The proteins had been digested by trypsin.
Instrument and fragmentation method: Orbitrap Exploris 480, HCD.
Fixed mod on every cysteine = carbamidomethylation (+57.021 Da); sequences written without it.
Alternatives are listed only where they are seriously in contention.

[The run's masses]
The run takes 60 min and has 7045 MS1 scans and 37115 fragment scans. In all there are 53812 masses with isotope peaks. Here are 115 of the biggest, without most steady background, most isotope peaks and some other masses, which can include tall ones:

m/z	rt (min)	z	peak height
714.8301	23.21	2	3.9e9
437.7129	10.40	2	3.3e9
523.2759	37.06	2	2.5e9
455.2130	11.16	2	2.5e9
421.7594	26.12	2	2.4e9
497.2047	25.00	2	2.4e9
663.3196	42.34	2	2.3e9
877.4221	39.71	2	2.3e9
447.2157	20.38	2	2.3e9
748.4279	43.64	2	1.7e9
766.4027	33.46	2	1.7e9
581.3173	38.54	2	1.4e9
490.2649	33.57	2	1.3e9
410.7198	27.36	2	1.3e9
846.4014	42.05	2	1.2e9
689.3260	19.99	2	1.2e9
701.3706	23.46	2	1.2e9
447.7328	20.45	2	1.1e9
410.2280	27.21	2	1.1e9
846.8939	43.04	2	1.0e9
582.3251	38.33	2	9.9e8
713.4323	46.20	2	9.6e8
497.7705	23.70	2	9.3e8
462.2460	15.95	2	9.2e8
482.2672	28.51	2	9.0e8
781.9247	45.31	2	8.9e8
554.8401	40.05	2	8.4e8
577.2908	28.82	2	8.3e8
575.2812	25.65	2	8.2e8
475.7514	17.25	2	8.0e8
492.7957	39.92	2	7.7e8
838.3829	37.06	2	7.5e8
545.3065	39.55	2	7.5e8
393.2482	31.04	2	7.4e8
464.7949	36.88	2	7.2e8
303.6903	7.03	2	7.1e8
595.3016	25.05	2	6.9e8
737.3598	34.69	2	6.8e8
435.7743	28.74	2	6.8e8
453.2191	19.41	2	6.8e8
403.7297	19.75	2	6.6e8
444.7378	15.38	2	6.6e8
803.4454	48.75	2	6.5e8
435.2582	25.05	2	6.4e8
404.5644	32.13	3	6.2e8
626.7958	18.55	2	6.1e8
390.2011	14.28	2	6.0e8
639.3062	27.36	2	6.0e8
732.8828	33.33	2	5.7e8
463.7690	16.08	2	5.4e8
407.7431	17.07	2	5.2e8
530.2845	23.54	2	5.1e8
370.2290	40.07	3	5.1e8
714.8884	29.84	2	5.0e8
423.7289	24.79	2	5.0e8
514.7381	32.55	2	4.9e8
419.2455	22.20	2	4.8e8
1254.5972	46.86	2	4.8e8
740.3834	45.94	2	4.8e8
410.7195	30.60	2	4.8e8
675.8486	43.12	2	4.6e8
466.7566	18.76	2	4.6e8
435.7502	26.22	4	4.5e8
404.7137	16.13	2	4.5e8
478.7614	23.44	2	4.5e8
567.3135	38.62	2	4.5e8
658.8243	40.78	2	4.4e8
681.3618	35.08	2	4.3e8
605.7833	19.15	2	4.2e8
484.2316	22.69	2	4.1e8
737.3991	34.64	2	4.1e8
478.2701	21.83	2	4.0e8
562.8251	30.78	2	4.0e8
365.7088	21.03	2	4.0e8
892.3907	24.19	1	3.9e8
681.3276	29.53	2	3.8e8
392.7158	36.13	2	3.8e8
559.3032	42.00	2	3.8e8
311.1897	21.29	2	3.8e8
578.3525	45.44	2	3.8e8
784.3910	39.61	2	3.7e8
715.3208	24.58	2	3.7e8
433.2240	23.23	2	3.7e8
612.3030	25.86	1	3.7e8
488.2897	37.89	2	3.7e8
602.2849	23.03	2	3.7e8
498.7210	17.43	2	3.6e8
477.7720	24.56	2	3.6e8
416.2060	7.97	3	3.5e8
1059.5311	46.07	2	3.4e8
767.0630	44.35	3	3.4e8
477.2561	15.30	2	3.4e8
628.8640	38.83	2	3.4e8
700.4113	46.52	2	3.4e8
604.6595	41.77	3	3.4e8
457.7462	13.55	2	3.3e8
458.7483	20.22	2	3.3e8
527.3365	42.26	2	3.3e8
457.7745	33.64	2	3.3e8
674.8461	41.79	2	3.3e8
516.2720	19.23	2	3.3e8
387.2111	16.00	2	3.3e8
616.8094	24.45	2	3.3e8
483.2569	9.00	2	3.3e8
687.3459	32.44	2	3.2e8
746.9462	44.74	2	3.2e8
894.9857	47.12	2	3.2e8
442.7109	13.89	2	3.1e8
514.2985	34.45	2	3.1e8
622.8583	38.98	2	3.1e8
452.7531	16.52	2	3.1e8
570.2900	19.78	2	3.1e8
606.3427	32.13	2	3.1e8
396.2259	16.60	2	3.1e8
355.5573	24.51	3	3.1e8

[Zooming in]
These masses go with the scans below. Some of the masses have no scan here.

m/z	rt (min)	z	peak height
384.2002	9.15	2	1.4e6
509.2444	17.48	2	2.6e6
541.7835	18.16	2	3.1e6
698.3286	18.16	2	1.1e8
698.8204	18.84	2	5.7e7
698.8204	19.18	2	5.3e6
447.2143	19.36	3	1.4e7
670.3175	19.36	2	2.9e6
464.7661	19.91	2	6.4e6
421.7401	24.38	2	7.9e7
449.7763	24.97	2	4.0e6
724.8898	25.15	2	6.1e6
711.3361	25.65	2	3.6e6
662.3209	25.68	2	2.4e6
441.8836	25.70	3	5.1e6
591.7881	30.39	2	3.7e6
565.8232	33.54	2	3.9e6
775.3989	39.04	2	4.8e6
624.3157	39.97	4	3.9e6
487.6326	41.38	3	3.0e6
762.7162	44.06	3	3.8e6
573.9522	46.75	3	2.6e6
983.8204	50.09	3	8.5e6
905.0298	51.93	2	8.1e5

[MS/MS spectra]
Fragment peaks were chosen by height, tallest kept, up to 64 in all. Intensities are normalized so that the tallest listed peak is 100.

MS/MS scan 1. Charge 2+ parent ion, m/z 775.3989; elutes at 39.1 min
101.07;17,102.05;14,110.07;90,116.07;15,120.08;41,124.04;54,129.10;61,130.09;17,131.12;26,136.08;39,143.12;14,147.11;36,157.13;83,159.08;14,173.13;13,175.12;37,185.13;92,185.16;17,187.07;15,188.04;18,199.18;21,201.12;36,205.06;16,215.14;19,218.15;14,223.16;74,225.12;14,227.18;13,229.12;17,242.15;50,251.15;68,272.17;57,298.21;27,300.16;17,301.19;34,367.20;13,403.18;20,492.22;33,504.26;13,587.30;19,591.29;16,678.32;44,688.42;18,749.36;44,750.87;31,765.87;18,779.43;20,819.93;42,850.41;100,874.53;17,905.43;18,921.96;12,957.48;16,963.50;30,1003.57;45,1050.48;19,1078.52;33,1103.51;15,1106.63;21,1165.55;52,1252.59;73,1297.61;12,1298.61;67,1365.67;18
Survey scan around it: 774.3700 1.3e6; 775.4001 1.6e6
Matched peaks:
147.11 y1
218.15 y2
492.22 y4
591.29 y5
678.32 y6
749.36 y7
850.41 y8
963.50 y9
1078.52 y10
1165.55 y11
1252.59 y12
1365.67 y13
185.13 b2
298.21 b3
587.30 b6
129.10 y1-H2O
130.09 y1-NH3
201.12 y2-NH3
157.13 a2
403.18 internal LSSD
Candidates, best first:
* ALLSSDITASVNCAK (firm)

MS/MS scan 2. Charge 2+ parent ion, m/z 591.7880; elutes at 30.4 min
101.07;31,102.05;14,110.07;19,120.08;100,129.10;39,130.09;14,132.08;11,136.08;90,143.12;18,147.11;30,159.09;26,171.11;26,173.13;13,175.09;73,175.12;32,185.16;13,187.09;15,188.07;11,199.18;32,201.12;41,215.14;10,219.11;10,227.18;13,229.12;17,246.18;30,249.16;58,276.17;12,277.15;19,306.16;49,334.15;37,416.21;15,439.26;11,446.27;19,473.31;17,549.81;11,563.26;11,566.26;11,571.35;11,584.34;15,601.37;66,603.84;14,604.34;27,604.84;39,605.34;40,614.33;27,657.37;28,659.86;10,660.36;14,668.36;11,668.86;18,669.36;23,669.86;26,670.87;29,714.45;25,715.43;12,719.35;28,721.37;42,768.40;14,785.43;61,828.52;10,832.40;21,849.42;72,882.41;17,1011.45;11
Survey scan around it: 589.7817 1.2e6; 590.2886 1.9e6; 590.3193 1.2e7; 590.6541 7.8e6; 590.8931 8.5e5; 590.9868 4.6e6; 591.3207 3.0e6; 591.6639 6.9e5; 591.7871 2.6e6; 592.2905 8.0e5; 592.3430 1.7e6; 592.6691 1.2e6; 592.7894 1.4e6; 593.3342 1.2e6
Matched peaks:
175.12 y1
276.17 y2
446.27 y4
721.37 y6
849.42 y7
334.15 b2
657.37 y6-CH4SO
785.43 y7-CH4SO
832.40 y7-NH3
416.21 y7-H2O++
306.16 a2
101.07 Imm-Q
120.08 Imm-F
159.09 Imm-W
Candidates, best first:
* FWQQM(+15.99)GLTR (firm)

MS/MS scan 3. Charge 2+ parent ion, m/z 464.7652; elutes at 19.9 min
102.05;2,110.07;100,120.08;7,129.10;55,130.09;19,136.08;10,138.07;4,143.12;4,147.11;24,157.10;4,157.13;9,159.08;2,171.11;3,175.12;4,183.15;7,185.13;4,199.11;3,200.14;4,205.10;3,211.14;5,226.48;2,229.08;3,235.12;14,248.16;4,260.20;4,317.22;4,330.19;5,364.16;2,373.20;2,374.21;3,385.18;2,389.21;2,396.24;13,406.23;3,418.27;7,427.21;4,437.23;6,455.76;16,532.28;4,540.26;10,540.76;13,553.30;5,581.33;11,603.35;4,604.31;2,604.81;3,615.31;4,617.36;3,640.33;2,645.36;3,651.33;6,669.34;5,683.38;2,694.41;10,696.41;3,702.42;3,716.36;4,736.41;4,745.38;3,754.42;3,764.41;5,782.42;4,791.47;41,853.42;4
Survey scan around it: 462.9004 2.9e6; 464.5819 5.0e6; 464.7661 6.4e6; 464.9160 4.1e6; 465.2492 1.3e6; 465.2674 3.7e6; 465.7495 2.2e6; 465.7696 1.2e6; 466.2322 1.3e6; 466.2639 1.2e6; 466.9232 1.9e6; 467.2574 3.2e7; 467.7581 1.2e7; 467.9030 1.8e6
Matched peaks:
147.11 y1
260.20 y2
317.22 y3
418.27 y4
581.33 y5
694.41 y6
791.47 y7
396.24 y7++
235.12 b2
669.34 b6
782.42 b7
129.10 y1-H2O
130.09 y1-NH3
330.19 b3-H2O
651.33 b6-H2O
764.41 b7-H2O
754.42 a7
455.76 p-H2O++
143.12 internal GL-CO
159.08 internal TG
171.11 internal GL
183.15 internal PL-CO
211.14 internal PL
374.21 internal PLY
532.28 internal PLYTG
645.36 internal PLYTGL
110.07 Imm-H
136.08 Imm-Y
Candidates, best first:
* HPLYTGLK (firm)
Probable co-eluting peptide: IAKPEHYFSATK [z=3] - b2 185.13, y2 248.16, y4 406.23, y5 553.30, y6 716.36, y7 853.42

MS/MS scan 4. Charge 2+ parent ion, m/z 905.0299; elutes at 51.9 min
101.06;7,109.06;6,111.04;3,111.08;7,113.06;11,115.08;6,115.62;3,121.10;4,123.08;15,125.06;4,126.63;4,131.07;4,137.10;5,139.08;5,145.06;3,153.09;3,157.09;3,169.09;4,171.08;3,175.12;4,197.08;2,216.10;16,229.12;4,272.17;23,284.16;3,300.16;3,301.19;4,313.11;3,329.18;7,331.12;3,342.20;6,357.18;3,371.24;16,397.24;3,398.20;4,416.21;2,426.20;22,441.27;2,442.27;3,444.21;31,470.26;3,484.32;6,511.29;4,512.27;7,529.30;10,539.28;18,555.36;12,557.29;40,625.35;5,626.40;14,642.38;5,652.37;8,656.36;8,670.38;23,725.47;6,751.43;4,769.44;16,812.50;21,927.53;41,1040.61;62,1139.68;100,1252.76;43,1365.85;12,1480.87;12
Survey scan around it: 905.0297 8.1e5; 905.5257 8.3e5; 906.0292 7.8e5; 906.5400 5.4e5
Matched peaks:
175.12 y1
272.17 y2
371.24 y3
484.32 y4
555.36 y5
626.40 y6
725.47 y7
812.50 y8
927.53 y9
1040.61 y10
1139.68 y11
1252.76 y12
1365.85 y13
1480.87 y14
145.06 b2
216.10 b3
329.18 b4
444.21 b5
557.29 b6
670.38 b7
769.44 b8
426.20 b5-H2O
539.28 b6-H2O
652.37 b7-H2O
751.43 b8-H2O
301.19 a4
416.21 a5
529.30 a6
642.38 a7
229.12 internal LD
300.16 internal ALD
342.20 internal LDL
357.18 internal GALD
441.27 internal DLIV
Candidates, best first:
* SGALDLIVIDSVAALVPR (firm)

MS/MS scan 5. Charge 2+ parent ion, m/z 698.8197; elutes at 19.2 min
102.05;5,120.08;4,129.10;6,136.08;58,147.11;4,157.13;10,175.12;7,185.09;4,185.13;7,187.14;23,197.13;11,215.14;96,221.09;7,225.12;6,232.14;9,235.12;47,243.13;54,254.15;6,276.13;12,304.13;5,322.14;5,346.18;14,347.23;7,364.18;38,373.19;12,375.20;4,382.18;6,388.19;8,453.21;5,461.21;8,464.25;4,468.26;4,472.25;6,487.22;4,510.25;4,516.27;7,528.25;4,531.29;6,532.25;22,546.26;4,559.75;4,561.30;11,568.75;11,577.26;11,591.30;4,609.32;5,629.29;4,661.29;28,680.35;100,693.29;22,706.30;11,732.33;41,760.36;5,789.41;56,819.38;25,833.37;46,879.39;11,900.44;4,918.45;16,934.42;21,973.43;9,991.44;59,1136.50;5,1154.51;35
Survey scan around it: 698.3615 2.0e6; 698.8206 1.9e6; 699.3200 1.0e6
Matched peaks:
175.12 y1
232.14 y2
346.18 y3
461.21 y4
532.25 y5
661.29 y6
732.33 y7
833.37 y8
934.42 y9
991.44 y10
1154.51 y11
243.13 b2
322.14 y6-H2O++
973.43 y10-H2O
487.22 y10-H2O++
1136.50 y11-H2O
568.75 y11-H2O++
225.12 b2-H2O
388.19 b3-H2O
546.26 b5-H2O
102.05 a1
215.14 a2
221.09 internal YG
136.08 Imm-Y
Candidates, best first:
* ELYGTTAEAN(+0.98)NGR (good)

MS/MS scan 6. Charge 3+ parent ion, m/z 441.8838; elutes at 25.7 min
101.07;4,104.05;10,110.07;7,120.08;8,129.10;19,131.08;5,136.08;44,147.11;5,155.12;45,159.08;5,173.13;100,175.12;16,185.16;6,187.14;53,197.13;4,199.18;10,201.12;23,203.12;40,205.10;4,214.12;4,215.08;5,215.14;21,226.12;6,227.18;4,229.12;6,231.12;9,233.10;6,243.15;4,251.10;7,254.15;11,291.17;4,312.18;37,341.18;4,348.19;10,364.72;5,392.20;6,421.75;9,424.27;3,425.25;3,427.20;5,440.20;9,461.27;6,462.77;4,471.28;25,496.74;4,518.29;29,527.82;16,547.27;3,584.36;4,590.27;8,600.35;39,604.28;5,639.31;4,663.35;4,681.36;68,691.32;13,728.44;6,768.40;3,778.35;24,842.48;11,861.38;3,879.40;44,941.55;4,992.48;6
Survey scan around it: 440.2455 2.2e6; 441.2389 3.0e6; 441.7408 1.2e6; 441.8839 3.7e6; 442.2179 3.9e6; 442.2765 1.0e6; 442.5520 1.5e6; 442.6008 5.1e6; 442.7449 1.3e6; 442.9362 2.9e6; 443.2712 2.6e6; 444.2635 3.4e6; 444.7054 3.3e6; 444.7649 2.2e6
Matched peaks:
175.12 y1
312.18 y2
427.20 y3
590.27 y4
691.32 y5
778.35 y6
879.40 y7
440.20 y7++
992.48 y8
496.74 y8++
547.27 y9++
231.12 b2
205.10 y3-H2O++
861.38 y7-H2O
203.12 a2
104.05 Imm-M
110.07 Imm-H
136.08 Imm-Y
Candidates, best first:
* VMTLTSTYDHR (firm)

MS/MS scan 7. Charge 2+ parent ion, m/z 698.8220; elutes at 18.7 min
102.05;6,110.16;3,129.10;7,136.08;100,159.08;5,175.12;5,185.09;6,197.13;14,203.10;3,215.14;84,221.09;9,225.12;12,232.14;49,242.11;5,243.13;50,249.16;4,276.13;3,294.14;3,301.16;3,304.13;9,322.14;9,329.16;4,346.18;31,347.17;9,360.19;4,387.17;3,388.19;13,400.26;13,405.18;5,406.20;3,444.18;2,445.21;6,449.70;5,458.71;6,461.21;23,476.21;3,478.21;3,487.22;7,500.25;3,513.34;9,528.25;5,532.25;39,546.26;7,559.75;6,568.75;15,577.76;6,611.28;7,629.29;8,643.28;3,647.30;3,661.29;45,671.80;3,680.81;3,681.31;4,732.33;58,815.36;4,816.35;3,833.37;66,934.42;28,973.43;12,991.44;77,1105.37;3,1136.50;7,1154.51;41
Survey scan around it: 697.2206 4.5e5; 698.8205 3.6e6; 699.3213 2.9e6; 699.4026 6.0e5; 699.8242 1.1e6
The same precursor as scan 5. A modification may sit on another residue here, which would move the fragments between the two sites. Recurring here: scan 5's y4, y5, y6, y7, y8, y9, y10 and y11.
Matched peaks:
175.12 y1
232.14 y2
347.17 y3
461.21 y4
532.25 y5
661.29 y6
732.33 y7
833.37 y8
934.42 y9
991.44 y10
1154.51 y11
577.76 y11++
243.13 b2
406.20 b3
329.16 y3-H2O
444.18 y4-NH3
643.28 y6-H2O
322.14 y6-H2O++
815.36 y8-H2O
816.35 y8-NH3
458.71 y9-H2O++
973.43 y10-H2O
487.22 y10-H2O++
1136.50 y11-H2O
568.75 y11-H2O++
225.12 b2-H2O
388.19 b3-H2O
445.21 b4-H2O
546.26 b5-H2O
647.30 b6-H2O
102.05 a1
215.14 a2
159.08 internal GT
185.09 internal TT-H2O
203.10 internal TT
221.09 internal YG
136.08 Imm-Y
Candidates, best first:
* ELYGTTAEANN(+0.98)GR (fair)
* ELYGTTAEAN(+0.98)NGR (speculative)
Localization is not certain.

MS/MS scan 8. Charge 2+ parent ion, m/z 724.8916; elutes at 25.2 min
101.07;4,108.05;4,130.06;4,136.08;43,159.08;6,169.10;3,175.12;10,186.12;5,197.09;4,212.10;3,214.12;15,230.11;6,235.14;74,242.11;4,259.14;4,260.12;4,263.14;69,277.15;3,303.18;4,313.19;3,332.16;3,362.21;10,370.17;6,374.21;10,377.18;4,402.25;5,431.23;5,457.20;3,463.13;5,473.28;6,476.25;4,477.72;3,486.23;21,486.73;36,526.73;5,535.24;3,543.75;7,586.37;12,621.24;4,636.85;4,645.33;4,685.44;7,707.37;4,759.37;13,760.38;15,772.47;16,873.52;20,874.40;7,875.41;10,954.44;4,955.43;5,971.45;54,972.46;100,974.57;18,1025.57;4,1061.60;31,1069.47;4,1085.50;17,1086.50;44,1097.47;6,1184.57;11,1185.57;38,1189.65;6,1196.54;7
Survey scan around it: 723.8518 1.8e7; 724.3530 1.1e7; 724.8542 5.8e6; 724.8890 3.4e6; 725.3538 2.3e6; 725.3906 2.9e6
Matched peaks:
175.12 y1
303.18 y3
374.21 y4
473.28 y5
586.37 y6
685.44 y7
772.47 y8
873.52 y9
974.57 y10
1061.60 y11
1189.65 y12
159.08 b2
260.12 b3
636.85 y13-H2O++
242.11 b3-H2O
370.17 b4-H2O
457.20 b5-H2O
101.07 Imm-Q
Candidates, best first:
* TGTQSTTSVIVAGAR (firm)

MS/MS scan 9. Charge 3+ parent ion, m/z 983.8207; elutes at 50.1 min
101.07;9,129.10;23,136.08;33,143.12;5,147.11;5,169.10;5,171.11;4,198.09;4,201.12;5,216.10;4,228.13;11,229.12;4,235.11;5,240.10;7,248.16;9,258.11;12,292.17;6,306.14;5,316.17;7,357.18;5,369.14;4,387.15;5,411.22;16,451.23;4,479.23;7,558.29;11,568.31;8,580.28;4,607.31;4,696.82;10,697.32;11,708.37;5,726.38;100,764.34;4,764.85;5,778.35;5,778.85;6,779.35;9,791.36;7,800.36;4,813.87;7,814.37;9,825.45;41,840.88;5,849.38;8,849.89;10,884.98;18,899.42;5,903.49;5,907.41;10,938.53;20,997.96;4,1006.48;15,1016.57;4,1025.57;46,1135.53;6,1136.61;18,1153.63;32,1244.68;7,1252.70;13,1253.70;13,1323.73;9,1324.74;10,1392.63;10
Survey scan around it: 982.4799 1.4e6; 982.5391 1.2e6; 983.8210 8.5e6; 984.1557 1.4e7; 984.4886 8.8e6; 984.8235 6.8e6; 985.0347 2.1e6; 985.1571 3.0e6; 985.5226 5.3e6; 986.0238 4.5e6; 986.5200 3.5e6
Matched peaks:
147.11 y1
248.16 y2
411.22 y3
558.29 y4
726.38 y6
825.45 y7
938.53 y8
1025.57 y9
1153.63 y10
1252.70 y11
1323.73 y12
292.17 b2
607.31 b5
779.35 b7
907.41 b9
1006.48 b10
1135.53 b11
1392.63 b13
696.82 b13++
778.35 b14++
813.87 b15++
849.38 b16++
129.10 y1-H2O
708.37 y6-H2O
568.31 y10-H2O++
997.96 b19-NH3++
143.12 internal LG-CO
169.10 internal PA
171.11 internal LG
198.09 internal QS-H2O
201.12 internal SI
216.10 internal QS
228.13 internal VQ
229.12 internal DL
235.11 internal YA
240.10 internal EQ-H2O
258.11 internal EQ
306.14 internal YAA
316.17 internal PAF
357.18 internal VEQ
369.14 internal EQE-H2O
387.15 internal EQE
479.23 internal PAFY
580.28 internal PAFYT
101.07 Imm-Q
136.08 Imm-Y
697.32 b13++ M+1
778.85 b14++ M+1
814.37 b15++ M+1
849.89 b16++ M+1
1253.70 y11 M+1
1324.74 y12 M+1
Candidates, best first:
* YKSDLGDGAVEQEYAAVQSIVPAFYTK (firm)

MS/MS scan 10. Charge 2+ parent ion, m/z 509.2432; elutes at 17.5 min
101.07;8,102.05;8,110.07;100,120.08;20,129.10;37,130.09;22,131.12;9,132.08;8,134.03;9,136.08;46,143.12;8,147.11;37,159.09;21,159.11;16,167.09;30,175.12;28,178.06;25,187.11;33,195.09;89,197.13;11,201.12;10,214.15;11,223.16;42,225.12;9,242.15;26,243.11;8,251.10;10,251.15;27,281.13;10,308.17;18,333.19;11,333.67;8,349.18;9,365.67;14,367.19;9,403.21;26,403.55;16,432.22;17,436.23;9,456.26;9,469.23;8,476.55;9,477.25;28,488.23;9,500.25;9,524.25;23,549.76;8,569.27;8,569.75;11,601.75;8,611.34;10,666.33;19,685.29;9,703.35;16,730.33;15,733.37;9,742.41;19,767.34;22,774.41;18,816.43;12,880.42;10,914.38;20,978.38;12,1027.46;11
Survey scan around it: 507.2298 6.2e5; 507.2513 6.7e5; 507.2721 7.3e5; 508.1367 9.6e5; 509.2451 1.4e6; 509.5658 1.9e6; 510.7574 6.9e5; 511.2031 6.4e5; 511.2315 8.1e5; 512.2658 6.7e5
Matched peaks:
147.11 y1
333.19 y2
767.34 y6
880.42 y7
251.15 b2
685.29 b6
129.10 y1-H2O
130.09 y1-NH3
816.43 y7-CH4SO
223.16 a2
477.25 p-CH4SO++
110.07 Imm-H
159.09 Imm-W
Candidates, best first:
* HITDM(+15.99)AWK (tentative)

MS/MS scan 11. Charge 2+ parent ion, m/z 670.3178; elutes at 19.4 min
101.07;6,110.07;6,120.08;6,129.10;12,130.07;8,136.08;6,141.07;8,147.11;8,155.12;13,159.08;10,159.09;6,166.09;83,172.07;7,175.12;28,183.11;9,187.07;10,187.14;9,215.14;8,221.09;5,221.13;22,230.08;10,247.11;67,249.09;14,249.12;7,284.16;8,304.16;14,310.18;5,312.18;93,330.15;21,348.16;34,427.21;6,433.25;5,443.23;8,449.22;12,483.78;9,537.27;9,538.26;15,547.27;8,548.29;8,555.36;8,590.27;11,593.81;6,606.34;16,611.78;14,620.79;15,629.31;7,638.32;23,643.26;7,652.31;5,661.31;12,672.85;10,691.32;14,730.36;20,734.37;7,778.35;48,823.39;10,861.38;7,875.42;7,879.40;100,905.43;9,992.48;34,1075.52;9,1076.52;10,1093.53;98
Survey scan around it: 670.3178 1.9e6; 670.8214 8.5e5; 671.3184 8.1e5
Against scan 6, the neutral mass is about 15.99 Da heavier. Shared peaks include scan 6's y2, y3, y4, y5, y6, y7, y8 and y9++. Moved by the same mass: that scan's b2 to 247.11.
Matched peaks:
175.12 y1
312.18 y2
427.21 y3
590.27 y4
691.32 y5
778.35 y6
879.40 y7
992.48 y8
1093.53 y9
547.27 y9++
620.79 y10++
247.11 b2
348.16 b3
861.38 y7-H2O
1075.52 y9-H2O
538.26 y9-H2O++
611.78 y10-H2O++
183.11 b2-CH4SO
284.16 b3-CH4SO
330.15 b3-H2O
443.23 b4-H2O
638.32 p-CH4SO++
661.31 p-H2O++
187.14 internal TL-CO
215.14 internal TL
221.09 internal M(+15.99)T-CO
249.09 internal M(+15.99)T
110.07 Imm-H
136.08 Imm-Y
1076.52 y9-H2O M+1
Candidates, best first:
* VM(+15.99)TLTSTYDHR (firm)

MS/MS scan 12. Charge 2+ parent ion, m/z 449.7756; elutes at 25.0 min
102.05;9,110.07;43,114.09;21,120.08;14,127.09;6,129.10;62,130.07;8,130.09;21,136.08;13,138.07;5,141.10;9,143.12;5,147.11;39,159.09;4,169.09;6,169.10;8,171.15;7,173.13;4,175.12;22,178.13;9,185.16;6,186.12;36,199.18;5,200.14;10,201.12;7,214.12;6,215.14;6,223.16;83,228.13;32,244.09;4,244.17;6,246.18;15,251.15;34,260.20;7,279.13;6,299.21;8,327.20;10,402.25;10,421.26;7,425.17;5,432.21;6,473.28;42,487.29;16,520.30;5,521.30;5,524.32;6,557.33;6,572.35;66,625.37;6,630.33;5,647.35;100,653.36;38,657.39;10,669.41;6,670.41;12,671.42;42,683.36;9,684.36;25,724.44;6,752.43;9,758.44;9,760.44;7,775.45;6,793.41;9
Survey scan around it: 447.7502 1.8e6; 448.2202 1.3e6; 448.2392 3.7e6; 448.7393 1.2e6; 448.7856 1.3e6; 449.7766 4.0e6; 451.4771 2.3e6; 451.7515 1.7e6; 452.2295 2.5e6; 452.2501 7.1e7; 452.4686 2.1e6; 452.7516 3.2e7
Matched peaks:
175.12 y1
402.25 y3
473.28 y4
572.35 y5
671.42 y6
228.13 b3
327.20 b4
724.44 b8
200.14 a3
299.21 a4
Candidates, best first:
* GGIVVAVQR (firm)

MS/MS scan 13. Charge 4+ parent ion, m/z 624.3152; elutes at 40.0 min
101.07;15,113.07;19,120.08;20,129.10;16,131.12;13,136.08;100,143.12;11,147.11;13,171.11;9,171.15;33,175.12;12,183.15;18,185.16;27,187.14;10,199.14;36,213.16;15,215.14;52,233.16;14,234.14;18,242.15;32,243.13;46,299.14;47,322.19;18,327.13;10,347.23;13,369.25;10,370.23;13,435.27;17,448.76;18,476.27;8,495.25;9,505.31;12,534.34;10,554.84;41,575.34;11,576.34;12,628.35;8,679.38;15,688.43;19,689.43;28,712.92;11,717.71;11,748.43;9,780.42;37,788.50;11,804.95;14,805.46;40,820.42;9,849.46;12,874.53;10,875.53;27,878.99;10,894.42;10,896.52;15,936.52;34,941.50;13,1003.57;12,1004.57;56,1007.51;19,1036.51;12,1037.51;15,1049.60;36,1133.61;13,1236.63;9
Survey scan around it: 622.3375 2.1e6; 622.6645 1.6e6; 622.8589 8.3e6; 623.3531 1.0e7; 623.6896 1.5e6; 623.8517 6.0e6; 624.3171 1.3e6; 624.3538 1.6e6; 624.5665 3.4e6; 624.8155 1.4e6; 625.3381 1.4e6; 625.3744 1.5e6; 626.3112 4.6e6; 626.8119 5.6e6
Matched peaks:
175.12 y1
322.19 y2
435.27 y3
534.34 y4
1236.63 y10
849.46 y14++
941.50 y16++
327.13 b2
299.14 a2
101.07 Imm-Q
120.08 Imm-F
136.08 Imm-Y
Candidates, best first:
* YYQGTPSPVKHPELTDM(+15.99)VIFR (good)

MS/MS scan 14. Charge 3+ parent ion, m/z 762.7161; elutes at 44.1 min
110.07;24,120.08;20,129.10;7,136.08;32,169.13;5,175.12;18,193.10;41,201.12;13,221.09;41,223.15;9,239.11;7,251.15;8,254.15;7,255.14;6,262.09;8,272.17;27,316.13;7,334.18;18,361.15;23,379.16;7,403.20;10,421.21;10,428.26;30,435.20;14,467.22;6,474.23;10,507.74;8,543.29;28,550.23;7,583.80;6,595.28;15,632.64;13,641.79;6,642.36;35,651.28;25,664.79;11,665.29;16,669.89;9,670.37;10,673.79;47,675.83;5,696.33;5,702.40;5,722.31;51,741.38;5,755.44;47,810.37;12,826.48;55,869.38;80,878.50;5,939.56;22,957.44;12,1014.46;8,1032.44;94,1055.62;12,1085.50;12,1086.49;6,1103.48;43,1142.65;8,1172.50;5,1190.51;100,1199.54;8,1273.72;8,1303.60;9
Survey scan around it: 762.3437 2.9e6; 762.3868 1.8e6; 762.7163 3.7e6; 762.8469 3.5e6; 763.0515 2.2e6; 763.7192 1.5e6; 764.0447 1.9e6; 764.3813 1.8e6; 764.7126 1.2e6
Matched peaks: -
Candidates, best first: none found
Part of the spectrum fits: GYISAYFATDMER [z=2] - y1 175.12, b2 221.09, b3 334.18, b4 421.21, y3 435.20, y4 550.23, y5 651.28, y6 722.31, y7 869.38, y8 1032.44, y9 1103.48, y10 1190.51, y11 1303.60

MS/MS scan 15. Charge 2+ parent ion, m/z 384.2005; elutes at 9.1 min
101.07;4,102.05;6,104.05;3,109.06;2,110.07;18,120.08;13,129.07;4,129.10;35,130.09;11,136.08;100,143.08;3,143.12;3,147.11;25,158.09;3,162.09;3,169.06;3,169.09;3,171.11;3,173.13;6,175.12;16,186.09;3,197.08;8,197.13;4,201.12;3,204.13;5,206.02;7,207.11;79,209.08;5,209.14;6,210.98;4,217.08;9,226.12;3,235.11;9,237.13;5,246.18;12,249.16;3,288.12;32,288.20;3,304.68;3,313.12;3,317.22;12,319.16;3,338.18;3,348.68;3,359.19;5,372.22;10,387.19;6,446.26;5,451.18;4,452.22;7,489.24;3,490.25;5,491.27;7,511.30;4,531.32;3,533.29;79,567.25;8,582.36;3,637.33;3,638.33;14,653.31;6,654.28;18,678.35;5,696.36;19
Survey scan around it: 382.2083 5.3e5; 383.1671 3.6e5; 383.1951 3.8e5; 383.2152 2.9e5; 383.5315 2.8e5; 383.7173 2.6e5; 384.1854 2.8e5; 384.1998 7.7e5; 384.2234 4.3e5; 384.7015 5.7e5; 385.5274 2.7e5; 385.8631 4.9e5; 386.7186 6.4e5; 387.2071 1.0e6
Matched peaks:
147.11 y1
246.18 y2
317.22 y3
446.26 y4
533.29 y5
696.36 y6
348.68 y6++
235.11 b2
451.18 b4
129.10 y1-H2O
130.09 y1-NH3
678.35 y6-H2O
207.11 a2
143.12 internal AV-CO
171.11 internal AV
217.08 internal SE
288.12 internal SEA
387.19 internal SEAV
102.05 Imm-E
136.08 Imm-Y
Candidates, best first:
* AYSEAVK (firm)

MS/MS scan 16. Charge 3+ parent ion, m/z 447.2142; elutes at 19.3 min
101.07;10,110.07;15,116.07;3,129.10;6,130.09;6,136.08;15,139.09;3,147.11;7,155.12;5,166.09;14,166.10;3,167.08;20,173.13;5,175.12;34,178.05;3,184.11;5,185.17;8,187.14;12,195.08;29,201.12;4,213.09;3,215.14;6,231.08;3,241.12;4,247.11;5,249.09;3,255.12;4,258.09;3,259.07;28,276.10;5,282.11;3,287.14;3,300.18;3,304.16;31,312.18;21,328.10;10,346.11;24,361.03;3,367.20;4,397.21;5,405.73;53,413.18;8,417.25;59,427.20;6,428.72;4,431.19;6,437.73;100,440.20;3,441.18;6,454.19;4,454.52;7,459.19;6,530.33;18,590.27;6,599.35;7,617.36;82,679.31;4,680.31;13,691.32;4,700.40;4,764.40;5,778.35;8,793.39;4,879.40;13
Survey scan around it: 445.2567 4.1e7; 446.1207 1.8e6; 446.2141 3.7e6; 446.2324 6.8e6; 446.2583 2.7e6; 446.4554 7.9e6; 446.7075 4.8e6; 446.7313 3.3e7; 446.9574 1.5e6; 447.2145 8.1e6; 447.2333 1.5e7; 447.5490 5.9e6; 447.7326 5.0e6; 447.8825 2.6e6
Same neutral mass as scan 11, at another charge and at about the same time. Recurring here: scan 11's b2, y1, y2, y3, y4, y5, y6 and y7.
Matched peaks:
175.12 y1
312.18 y2
427.20 y3
590.27 y4
691.32 y5
778.35 y6
879.40 y7
440.20 y7++
247.11 b2
431.19 y7-H2O++
110.07 Imm-H
136.08 Imm-Y
Candidates, best first:
* VM(+15.99)TLTSTYDHR (firm)
Probable co-eluting peptide: QM(+15.99)SLLER [z=2] - b2 276.10, y2 304.16, y3 417.25, y4 530.33, y5 617.36, y6 764.40

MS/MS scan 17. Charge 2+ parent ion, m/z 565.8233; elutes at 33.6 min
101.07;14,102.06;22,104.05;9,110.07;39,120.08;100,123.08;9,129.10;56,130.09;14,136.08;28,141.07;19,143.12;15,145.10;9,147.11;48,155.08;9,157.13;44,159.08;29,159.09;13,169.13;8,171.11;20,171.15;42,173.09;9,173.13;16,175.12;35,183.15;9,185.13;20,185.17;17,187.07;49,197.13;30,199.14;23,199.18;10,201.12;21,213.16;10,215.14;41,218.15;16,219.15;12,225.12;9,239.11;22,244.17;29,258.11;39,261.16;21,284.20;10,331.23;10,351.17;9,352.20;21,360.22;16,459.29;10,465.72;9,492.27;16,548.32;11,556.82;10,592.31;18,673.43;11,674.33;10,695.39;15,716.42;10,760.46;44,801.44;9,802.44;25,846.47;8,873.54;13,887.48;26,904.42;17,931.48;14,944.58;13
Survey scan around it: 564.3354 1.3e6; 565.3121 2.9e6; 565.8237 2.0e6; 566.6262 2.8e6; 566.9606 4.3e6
Matched peaks:
147.11 y1
261.16 y2
360.22 y3
459.29 y4
673.43 y6
760.46 y7
873.54 y8
944.58 y9
187.07 b2
258.11 b3
129.10 y1-H2O
130.09 y1-NH3
159.08 a2
556.82 p-H2O++
102.06 Imm-E
Candidates, best first:
* GEALSTLVVNK (firm)

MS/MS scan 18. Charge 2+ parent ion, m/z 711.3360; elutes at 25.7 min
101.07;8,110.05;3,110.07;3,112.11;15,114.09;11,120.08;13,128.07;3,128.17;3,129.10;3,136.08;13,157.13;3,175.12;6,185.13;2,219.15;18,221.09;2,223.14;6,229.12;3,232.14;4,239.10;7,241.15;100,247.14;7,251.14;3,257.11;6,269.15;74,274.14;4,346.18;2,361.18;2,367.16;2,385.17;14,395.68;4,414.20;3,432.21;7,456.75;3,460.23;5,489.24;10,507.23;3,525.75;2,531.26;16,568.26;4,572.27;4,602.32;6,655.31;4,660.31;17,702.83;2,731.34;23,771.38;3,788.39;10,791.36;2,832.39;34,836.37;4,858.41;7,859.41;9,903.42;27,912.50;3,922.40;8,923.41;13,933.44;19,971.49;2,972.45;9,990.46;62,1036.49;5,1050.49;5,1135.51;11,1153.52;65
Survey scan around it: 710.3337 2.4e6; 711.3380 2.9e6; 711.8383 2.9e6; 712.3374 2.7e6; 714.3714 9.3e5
Compared with scan 5, this peptide measures about 25.03 Da heavier. The peaks in common include that scan's y1, y2 and y3.
Matched peaks:
175.12 y1
232.14 y2
346.18 y3
460.23 y4
531.26 y5
660.31 y6
731.34 y7
832.39 y8
933.44 y9
990.46 y10
1153.52 y11
269.15 b2
432.21 b3
489.24 b4
972.45 y10-H2O
1135.51 y11-H2O
568.26 y11-H2O++
251.14 b2-H2O
414.20 b3-H2O
572.27 b5-H2O
128.07 a1
241.15 a2
702.83 p-NH3++
221.09 internal YG
274.14 internal TTA
136.08 Imm-Y
Candidates, best first:
* (+26.02)-ELYGTTAEANNGR (fair)

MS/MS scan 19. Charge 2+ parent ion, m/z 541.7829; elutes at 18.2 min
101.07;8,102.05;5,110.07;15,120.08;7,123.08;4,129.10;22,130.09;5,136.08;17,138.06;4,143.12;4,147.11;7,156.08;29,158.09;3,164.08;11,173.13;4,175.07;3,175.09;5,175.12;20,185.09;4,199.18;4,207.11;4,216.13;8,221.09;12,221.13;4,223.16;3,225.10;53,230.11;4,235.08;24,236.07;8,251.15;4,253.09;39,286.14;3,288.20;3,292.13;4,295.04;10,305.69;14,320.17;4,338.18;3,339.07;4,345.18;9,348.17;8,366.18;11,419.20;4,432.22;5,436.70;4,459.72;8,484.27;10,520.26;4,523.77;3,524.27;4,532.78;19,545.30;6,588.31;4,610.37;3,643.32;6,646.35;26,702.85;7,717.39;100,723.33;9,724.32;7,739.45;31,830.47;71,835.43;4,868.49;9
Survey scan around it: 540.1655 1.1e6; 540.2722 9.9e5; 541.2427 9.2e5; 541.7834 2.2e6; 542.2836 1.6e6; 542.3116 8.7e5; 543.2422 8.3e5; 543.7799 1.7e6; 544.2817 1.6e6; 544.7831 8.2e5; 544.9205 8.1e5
Matched peaks:
175.12 y1
432.22 y3
545.30 y4
646.35 y5
717.39 y6
830.47 y7
484.27 y8++
253.09 b2
366.18 b3
158.09 y1-NH3
235.08 b2-H2O
236.07 b2-NH3
348.17 b3-H2O
419.20 b4-H2O
225.10 a2
338.18 a3
532.78 p-H2O++
223.16 internal HI-CO
251.15 internal HI
101.07 Imm-Q
102.05 Imm-E
110.07 Imm-H
Candidates, best first:
* N(+0.98)HIATLQER (firm)

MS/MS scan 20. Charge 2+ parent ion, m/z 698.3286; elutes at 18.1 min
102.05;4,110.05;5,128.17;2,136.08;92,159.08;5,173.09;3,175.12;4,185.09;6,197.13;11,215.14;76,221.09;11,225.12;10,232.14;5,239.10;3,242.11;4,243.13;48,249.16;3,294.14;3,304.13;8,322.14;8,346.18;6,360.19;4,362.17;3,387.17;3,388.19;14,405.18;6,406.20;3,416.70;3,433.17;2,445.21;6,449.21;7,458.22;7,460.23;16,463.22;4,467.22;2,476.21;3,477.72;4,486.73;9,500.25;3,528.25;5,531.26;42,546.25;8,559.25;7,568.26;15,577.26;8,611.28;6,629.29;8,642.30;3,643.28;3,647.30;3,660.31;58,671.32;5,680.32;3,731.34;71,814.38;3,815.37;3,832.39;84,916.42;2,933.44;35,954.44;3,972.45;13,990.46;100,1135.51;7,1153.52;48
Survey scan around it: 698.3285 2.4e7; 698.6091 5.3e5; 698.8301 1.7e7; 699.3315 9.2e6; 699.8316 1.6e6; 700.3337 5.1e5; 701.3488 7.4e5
Compared with scan 5, the neutral mass is about 0.98 Da lighter. Recurring here: that scan's b2, y1, y2 and y3. Shifted by that mass: scan 5's y4 to 460.23, y5 to 531.26, y6 to 660.31, y7 to 731.34, y8 to 832.39.
Matched peaks:
175.12 y1
232.14 y2
346.18 y3
460.23 y4
531.26 y5
660.31 y6
731.34 y7
832.39 y8
416.70 y8++
933.44 y9
467.22 y9++
990.46 y10
1153.52 y11
577.26 y11++
243.13 b2
406.20 b3
463.22 b4
642.30 y6-H2O
643.28 y6-NH3
322.14 y6-NH3++
814.38 y8-H2O
815.37 y8-NH3
458.22 y9-H2O++
972.45 y10-H2O
486.73 y10-H2O++
1135.51 y11-H2O
568.26 y11-H2O++
225.12 b2-H2O
388.19 b3-H2O
445.21 b4-H2O
546.25 b5-H2O
647.30 b6-H2O
102.05 a1
215.14 a2
159.08 internal GT
173.09 internal TA
221.09 internal YG
136.08 Imm-Y
Candidates, best first:
* ELYGTTAEANNGR (firm)

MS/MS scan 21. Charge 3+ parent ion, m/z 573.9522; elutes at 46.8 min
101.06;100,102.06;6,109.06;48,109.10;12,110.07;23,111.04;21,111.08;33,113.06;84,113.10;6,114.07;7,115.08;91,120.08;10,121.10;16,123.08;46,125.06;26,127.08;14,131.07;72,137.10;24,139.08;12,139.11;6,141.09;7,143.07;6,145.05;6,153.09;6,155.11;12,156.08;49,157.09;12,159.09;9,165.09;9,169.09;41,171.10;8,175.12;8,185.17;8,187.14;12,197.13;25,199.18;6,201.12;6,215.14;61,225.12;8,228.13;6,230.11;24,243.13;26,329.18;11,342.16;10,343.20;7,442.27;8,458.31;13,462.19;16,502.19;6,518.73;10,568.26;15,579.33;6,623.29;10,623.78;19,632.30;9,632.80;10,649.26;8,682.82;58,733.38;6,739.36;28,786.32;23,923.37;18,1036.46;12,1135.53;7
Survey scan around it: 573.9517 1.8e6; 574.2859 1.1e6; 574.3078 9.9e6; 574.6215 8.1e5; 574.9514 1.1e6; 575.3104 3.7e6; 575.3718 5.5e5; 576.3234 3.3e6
Matched peaks:
156.08 y1
342.16 y2
502.19 y3
649.26 y4
786.32 y5
923.37 y6
462.19 y6++
1036.46 y7
518.73 y7++
1135.53 y8
568.26 y8++
632.30 y9++
682.82 y10++
739.36 y11++
243.13 b2
623.78 y9-NH3++
225.12 b2-H2O
102.06 a1
215.14 a2
329.18 internal TQV
343.20 internal ITQ
442.27 internal ITQV
110.07 Imm-H
120.08 Imm-F
159.09 Imm-W
632.80 y9++ M+1
Candidates, best first:
* ELITQVIHHFCWH (firm)

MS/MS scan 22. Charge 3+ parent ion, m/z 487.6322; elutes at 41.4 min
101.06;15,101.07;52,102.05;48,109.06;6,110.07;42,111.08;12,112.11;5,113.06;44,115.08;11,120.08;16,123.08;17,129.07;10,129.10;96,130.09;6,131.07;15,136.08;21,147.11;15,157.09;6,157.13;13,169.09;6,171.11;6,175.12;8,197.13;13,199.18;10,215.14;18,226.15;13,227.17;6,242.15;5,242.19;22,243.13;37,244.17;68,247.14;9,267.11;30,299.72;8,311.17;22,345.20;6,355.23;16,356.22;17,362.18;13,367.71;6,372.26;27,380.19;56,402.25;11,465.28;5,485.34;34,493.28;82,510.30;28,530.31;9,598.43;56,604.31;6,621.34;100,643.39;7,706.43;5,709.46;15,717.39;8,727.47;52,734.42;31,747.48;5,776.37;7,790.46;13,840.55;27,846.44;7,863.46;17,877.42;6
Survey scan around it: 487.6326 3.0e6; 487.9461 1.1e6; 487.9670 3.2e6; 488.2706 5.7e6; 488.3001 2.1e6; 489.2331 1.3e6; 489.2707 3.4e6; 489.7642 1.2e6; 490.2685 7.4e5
Matched peaks:
147.11 y1
244.17 y2
372.26 y3
485.34 y4
598.43 y5
299.72 y5++
727.47 y6
840.55 y7
267.11 b2
380.19 b3
493.28 b4
247.14 b4++
621.34 b5
311.17 b5++
734.42 b6
367.71 b6++
863.46 b7
129.10 y1-H2O
130.09 y1-NH3
226.15 y2-H2O
355.23 y3-NH3
709.46 y6-H2O
362.18 b3-H2O
604.31 b5-NH3
717.39 b6-NH3
846.44 b7-NH3
465.28 a4
706.43 a6
199.18 internal IL-CO
215.14 internal EI-CO
227.17 internal IL
242.15 internal LQ
242.19 internal LK
243.13 internal EI
356.22 internal EIL
101.07 Imm-Q
102.05 Imm-E
110.07 Imm-H
Candidates, best first:
* HEILQLELLKPK (firm)

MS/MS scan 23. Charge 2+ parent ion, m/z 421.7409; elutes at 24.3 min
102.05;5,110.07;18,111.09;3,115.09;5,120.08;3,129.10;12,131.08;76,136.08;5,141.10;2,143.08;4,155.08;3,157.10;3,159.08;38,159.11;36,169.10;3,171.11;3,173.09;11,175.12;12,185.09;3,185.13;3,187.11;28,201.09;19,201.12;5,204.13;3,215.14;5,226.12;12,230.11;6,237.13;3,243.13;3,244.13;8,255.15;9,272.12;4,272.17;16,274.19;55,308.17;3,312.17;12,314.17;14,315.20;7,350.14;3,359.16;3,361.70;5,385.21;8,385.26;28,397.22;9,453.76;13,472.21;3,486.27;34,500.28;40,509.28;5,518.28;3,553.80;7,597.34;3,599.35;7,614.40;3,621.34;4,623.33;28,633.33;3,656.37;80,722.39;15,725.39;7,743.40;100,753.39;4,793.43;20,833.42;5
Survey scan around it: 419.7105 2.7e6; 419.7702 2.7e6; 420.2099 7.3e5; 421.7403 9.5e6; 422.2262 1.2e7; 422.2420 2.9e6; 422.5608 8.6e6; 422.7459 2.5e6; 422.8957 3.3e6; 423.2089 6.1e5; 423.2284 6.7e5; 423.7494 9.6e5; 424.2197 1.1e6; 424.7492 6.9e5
Matched peaks:
175.12 y1
272.17 y2
385.26 y3
500.28 y4
599.35 y5
656.37 y6
743.40 y7
187.11 b2
244.13 b3
255.15 y2-NH3
725.39 y7-H2O
169.10 b2-H2O
226.12 b3-H2O
159.11 a2
129.10 internal GV-CO
157.10 internal GV
272.12 internal GVD
385.21 internal GVDI
Candidates, best first:
* VSGVDIPR (firm)
Probable co-eluting peptide: SAAELAVHPDVR [z=3] - b2 159.08, b3 230.11, y2 274.19, b4 359.16, y4 486.27, y5 623.33, y6 722.39, y7 793.43

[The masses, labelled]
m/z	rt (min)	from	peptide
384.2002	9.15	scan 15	AYSEAVK
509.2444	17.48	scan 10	HITDM(+15.99)AWK (uncertain)
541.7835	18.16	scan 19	N(+0.98)HIATLQER
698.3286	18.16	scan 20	ELYGTTAEANNGR
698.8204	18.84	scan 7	ELYGTTAEANN(+0.98)GR (site uncertain)
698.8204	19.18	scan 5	ELYGTTAEAN(+0.98)NGR
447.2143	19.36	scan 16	VM(+15.99)TLTSTYDHR
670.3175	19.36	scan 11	VM(+15.99)TLTSTYDHR
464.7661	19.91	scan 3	HPLYTGLK
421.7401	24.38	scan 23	VSGVDIPR
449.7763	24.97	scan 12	GGIVVAVQR
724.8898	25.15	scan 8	TGTQSTTSVIVAGAR
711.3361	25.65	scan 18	(+26.02)-ELYGTTAEANNGR (uncertain)
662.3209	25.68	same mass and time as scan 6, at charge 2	VMTLTSTYDHR
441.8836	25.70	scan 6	VMTLTSTYDHR
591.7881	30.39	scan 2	FWQQM(+15.99)GLTR
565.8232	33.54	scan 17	GEALSTLVVNK
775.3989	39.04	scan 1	ALLSSDITASVNCAK
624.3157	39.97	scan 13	YYQGTPSPVKHPELTDM(+15.99)VIFR
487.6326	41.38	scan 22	HEILQLELLKPK
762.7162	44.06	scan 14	unknown
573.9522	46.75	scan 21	ELITQVIHHFCWH
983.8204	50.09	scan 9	YKSDLGDGAVEQEYAAVQSIVPAFYTK
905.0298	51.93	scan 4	SGALDLIVIDSVAALVPR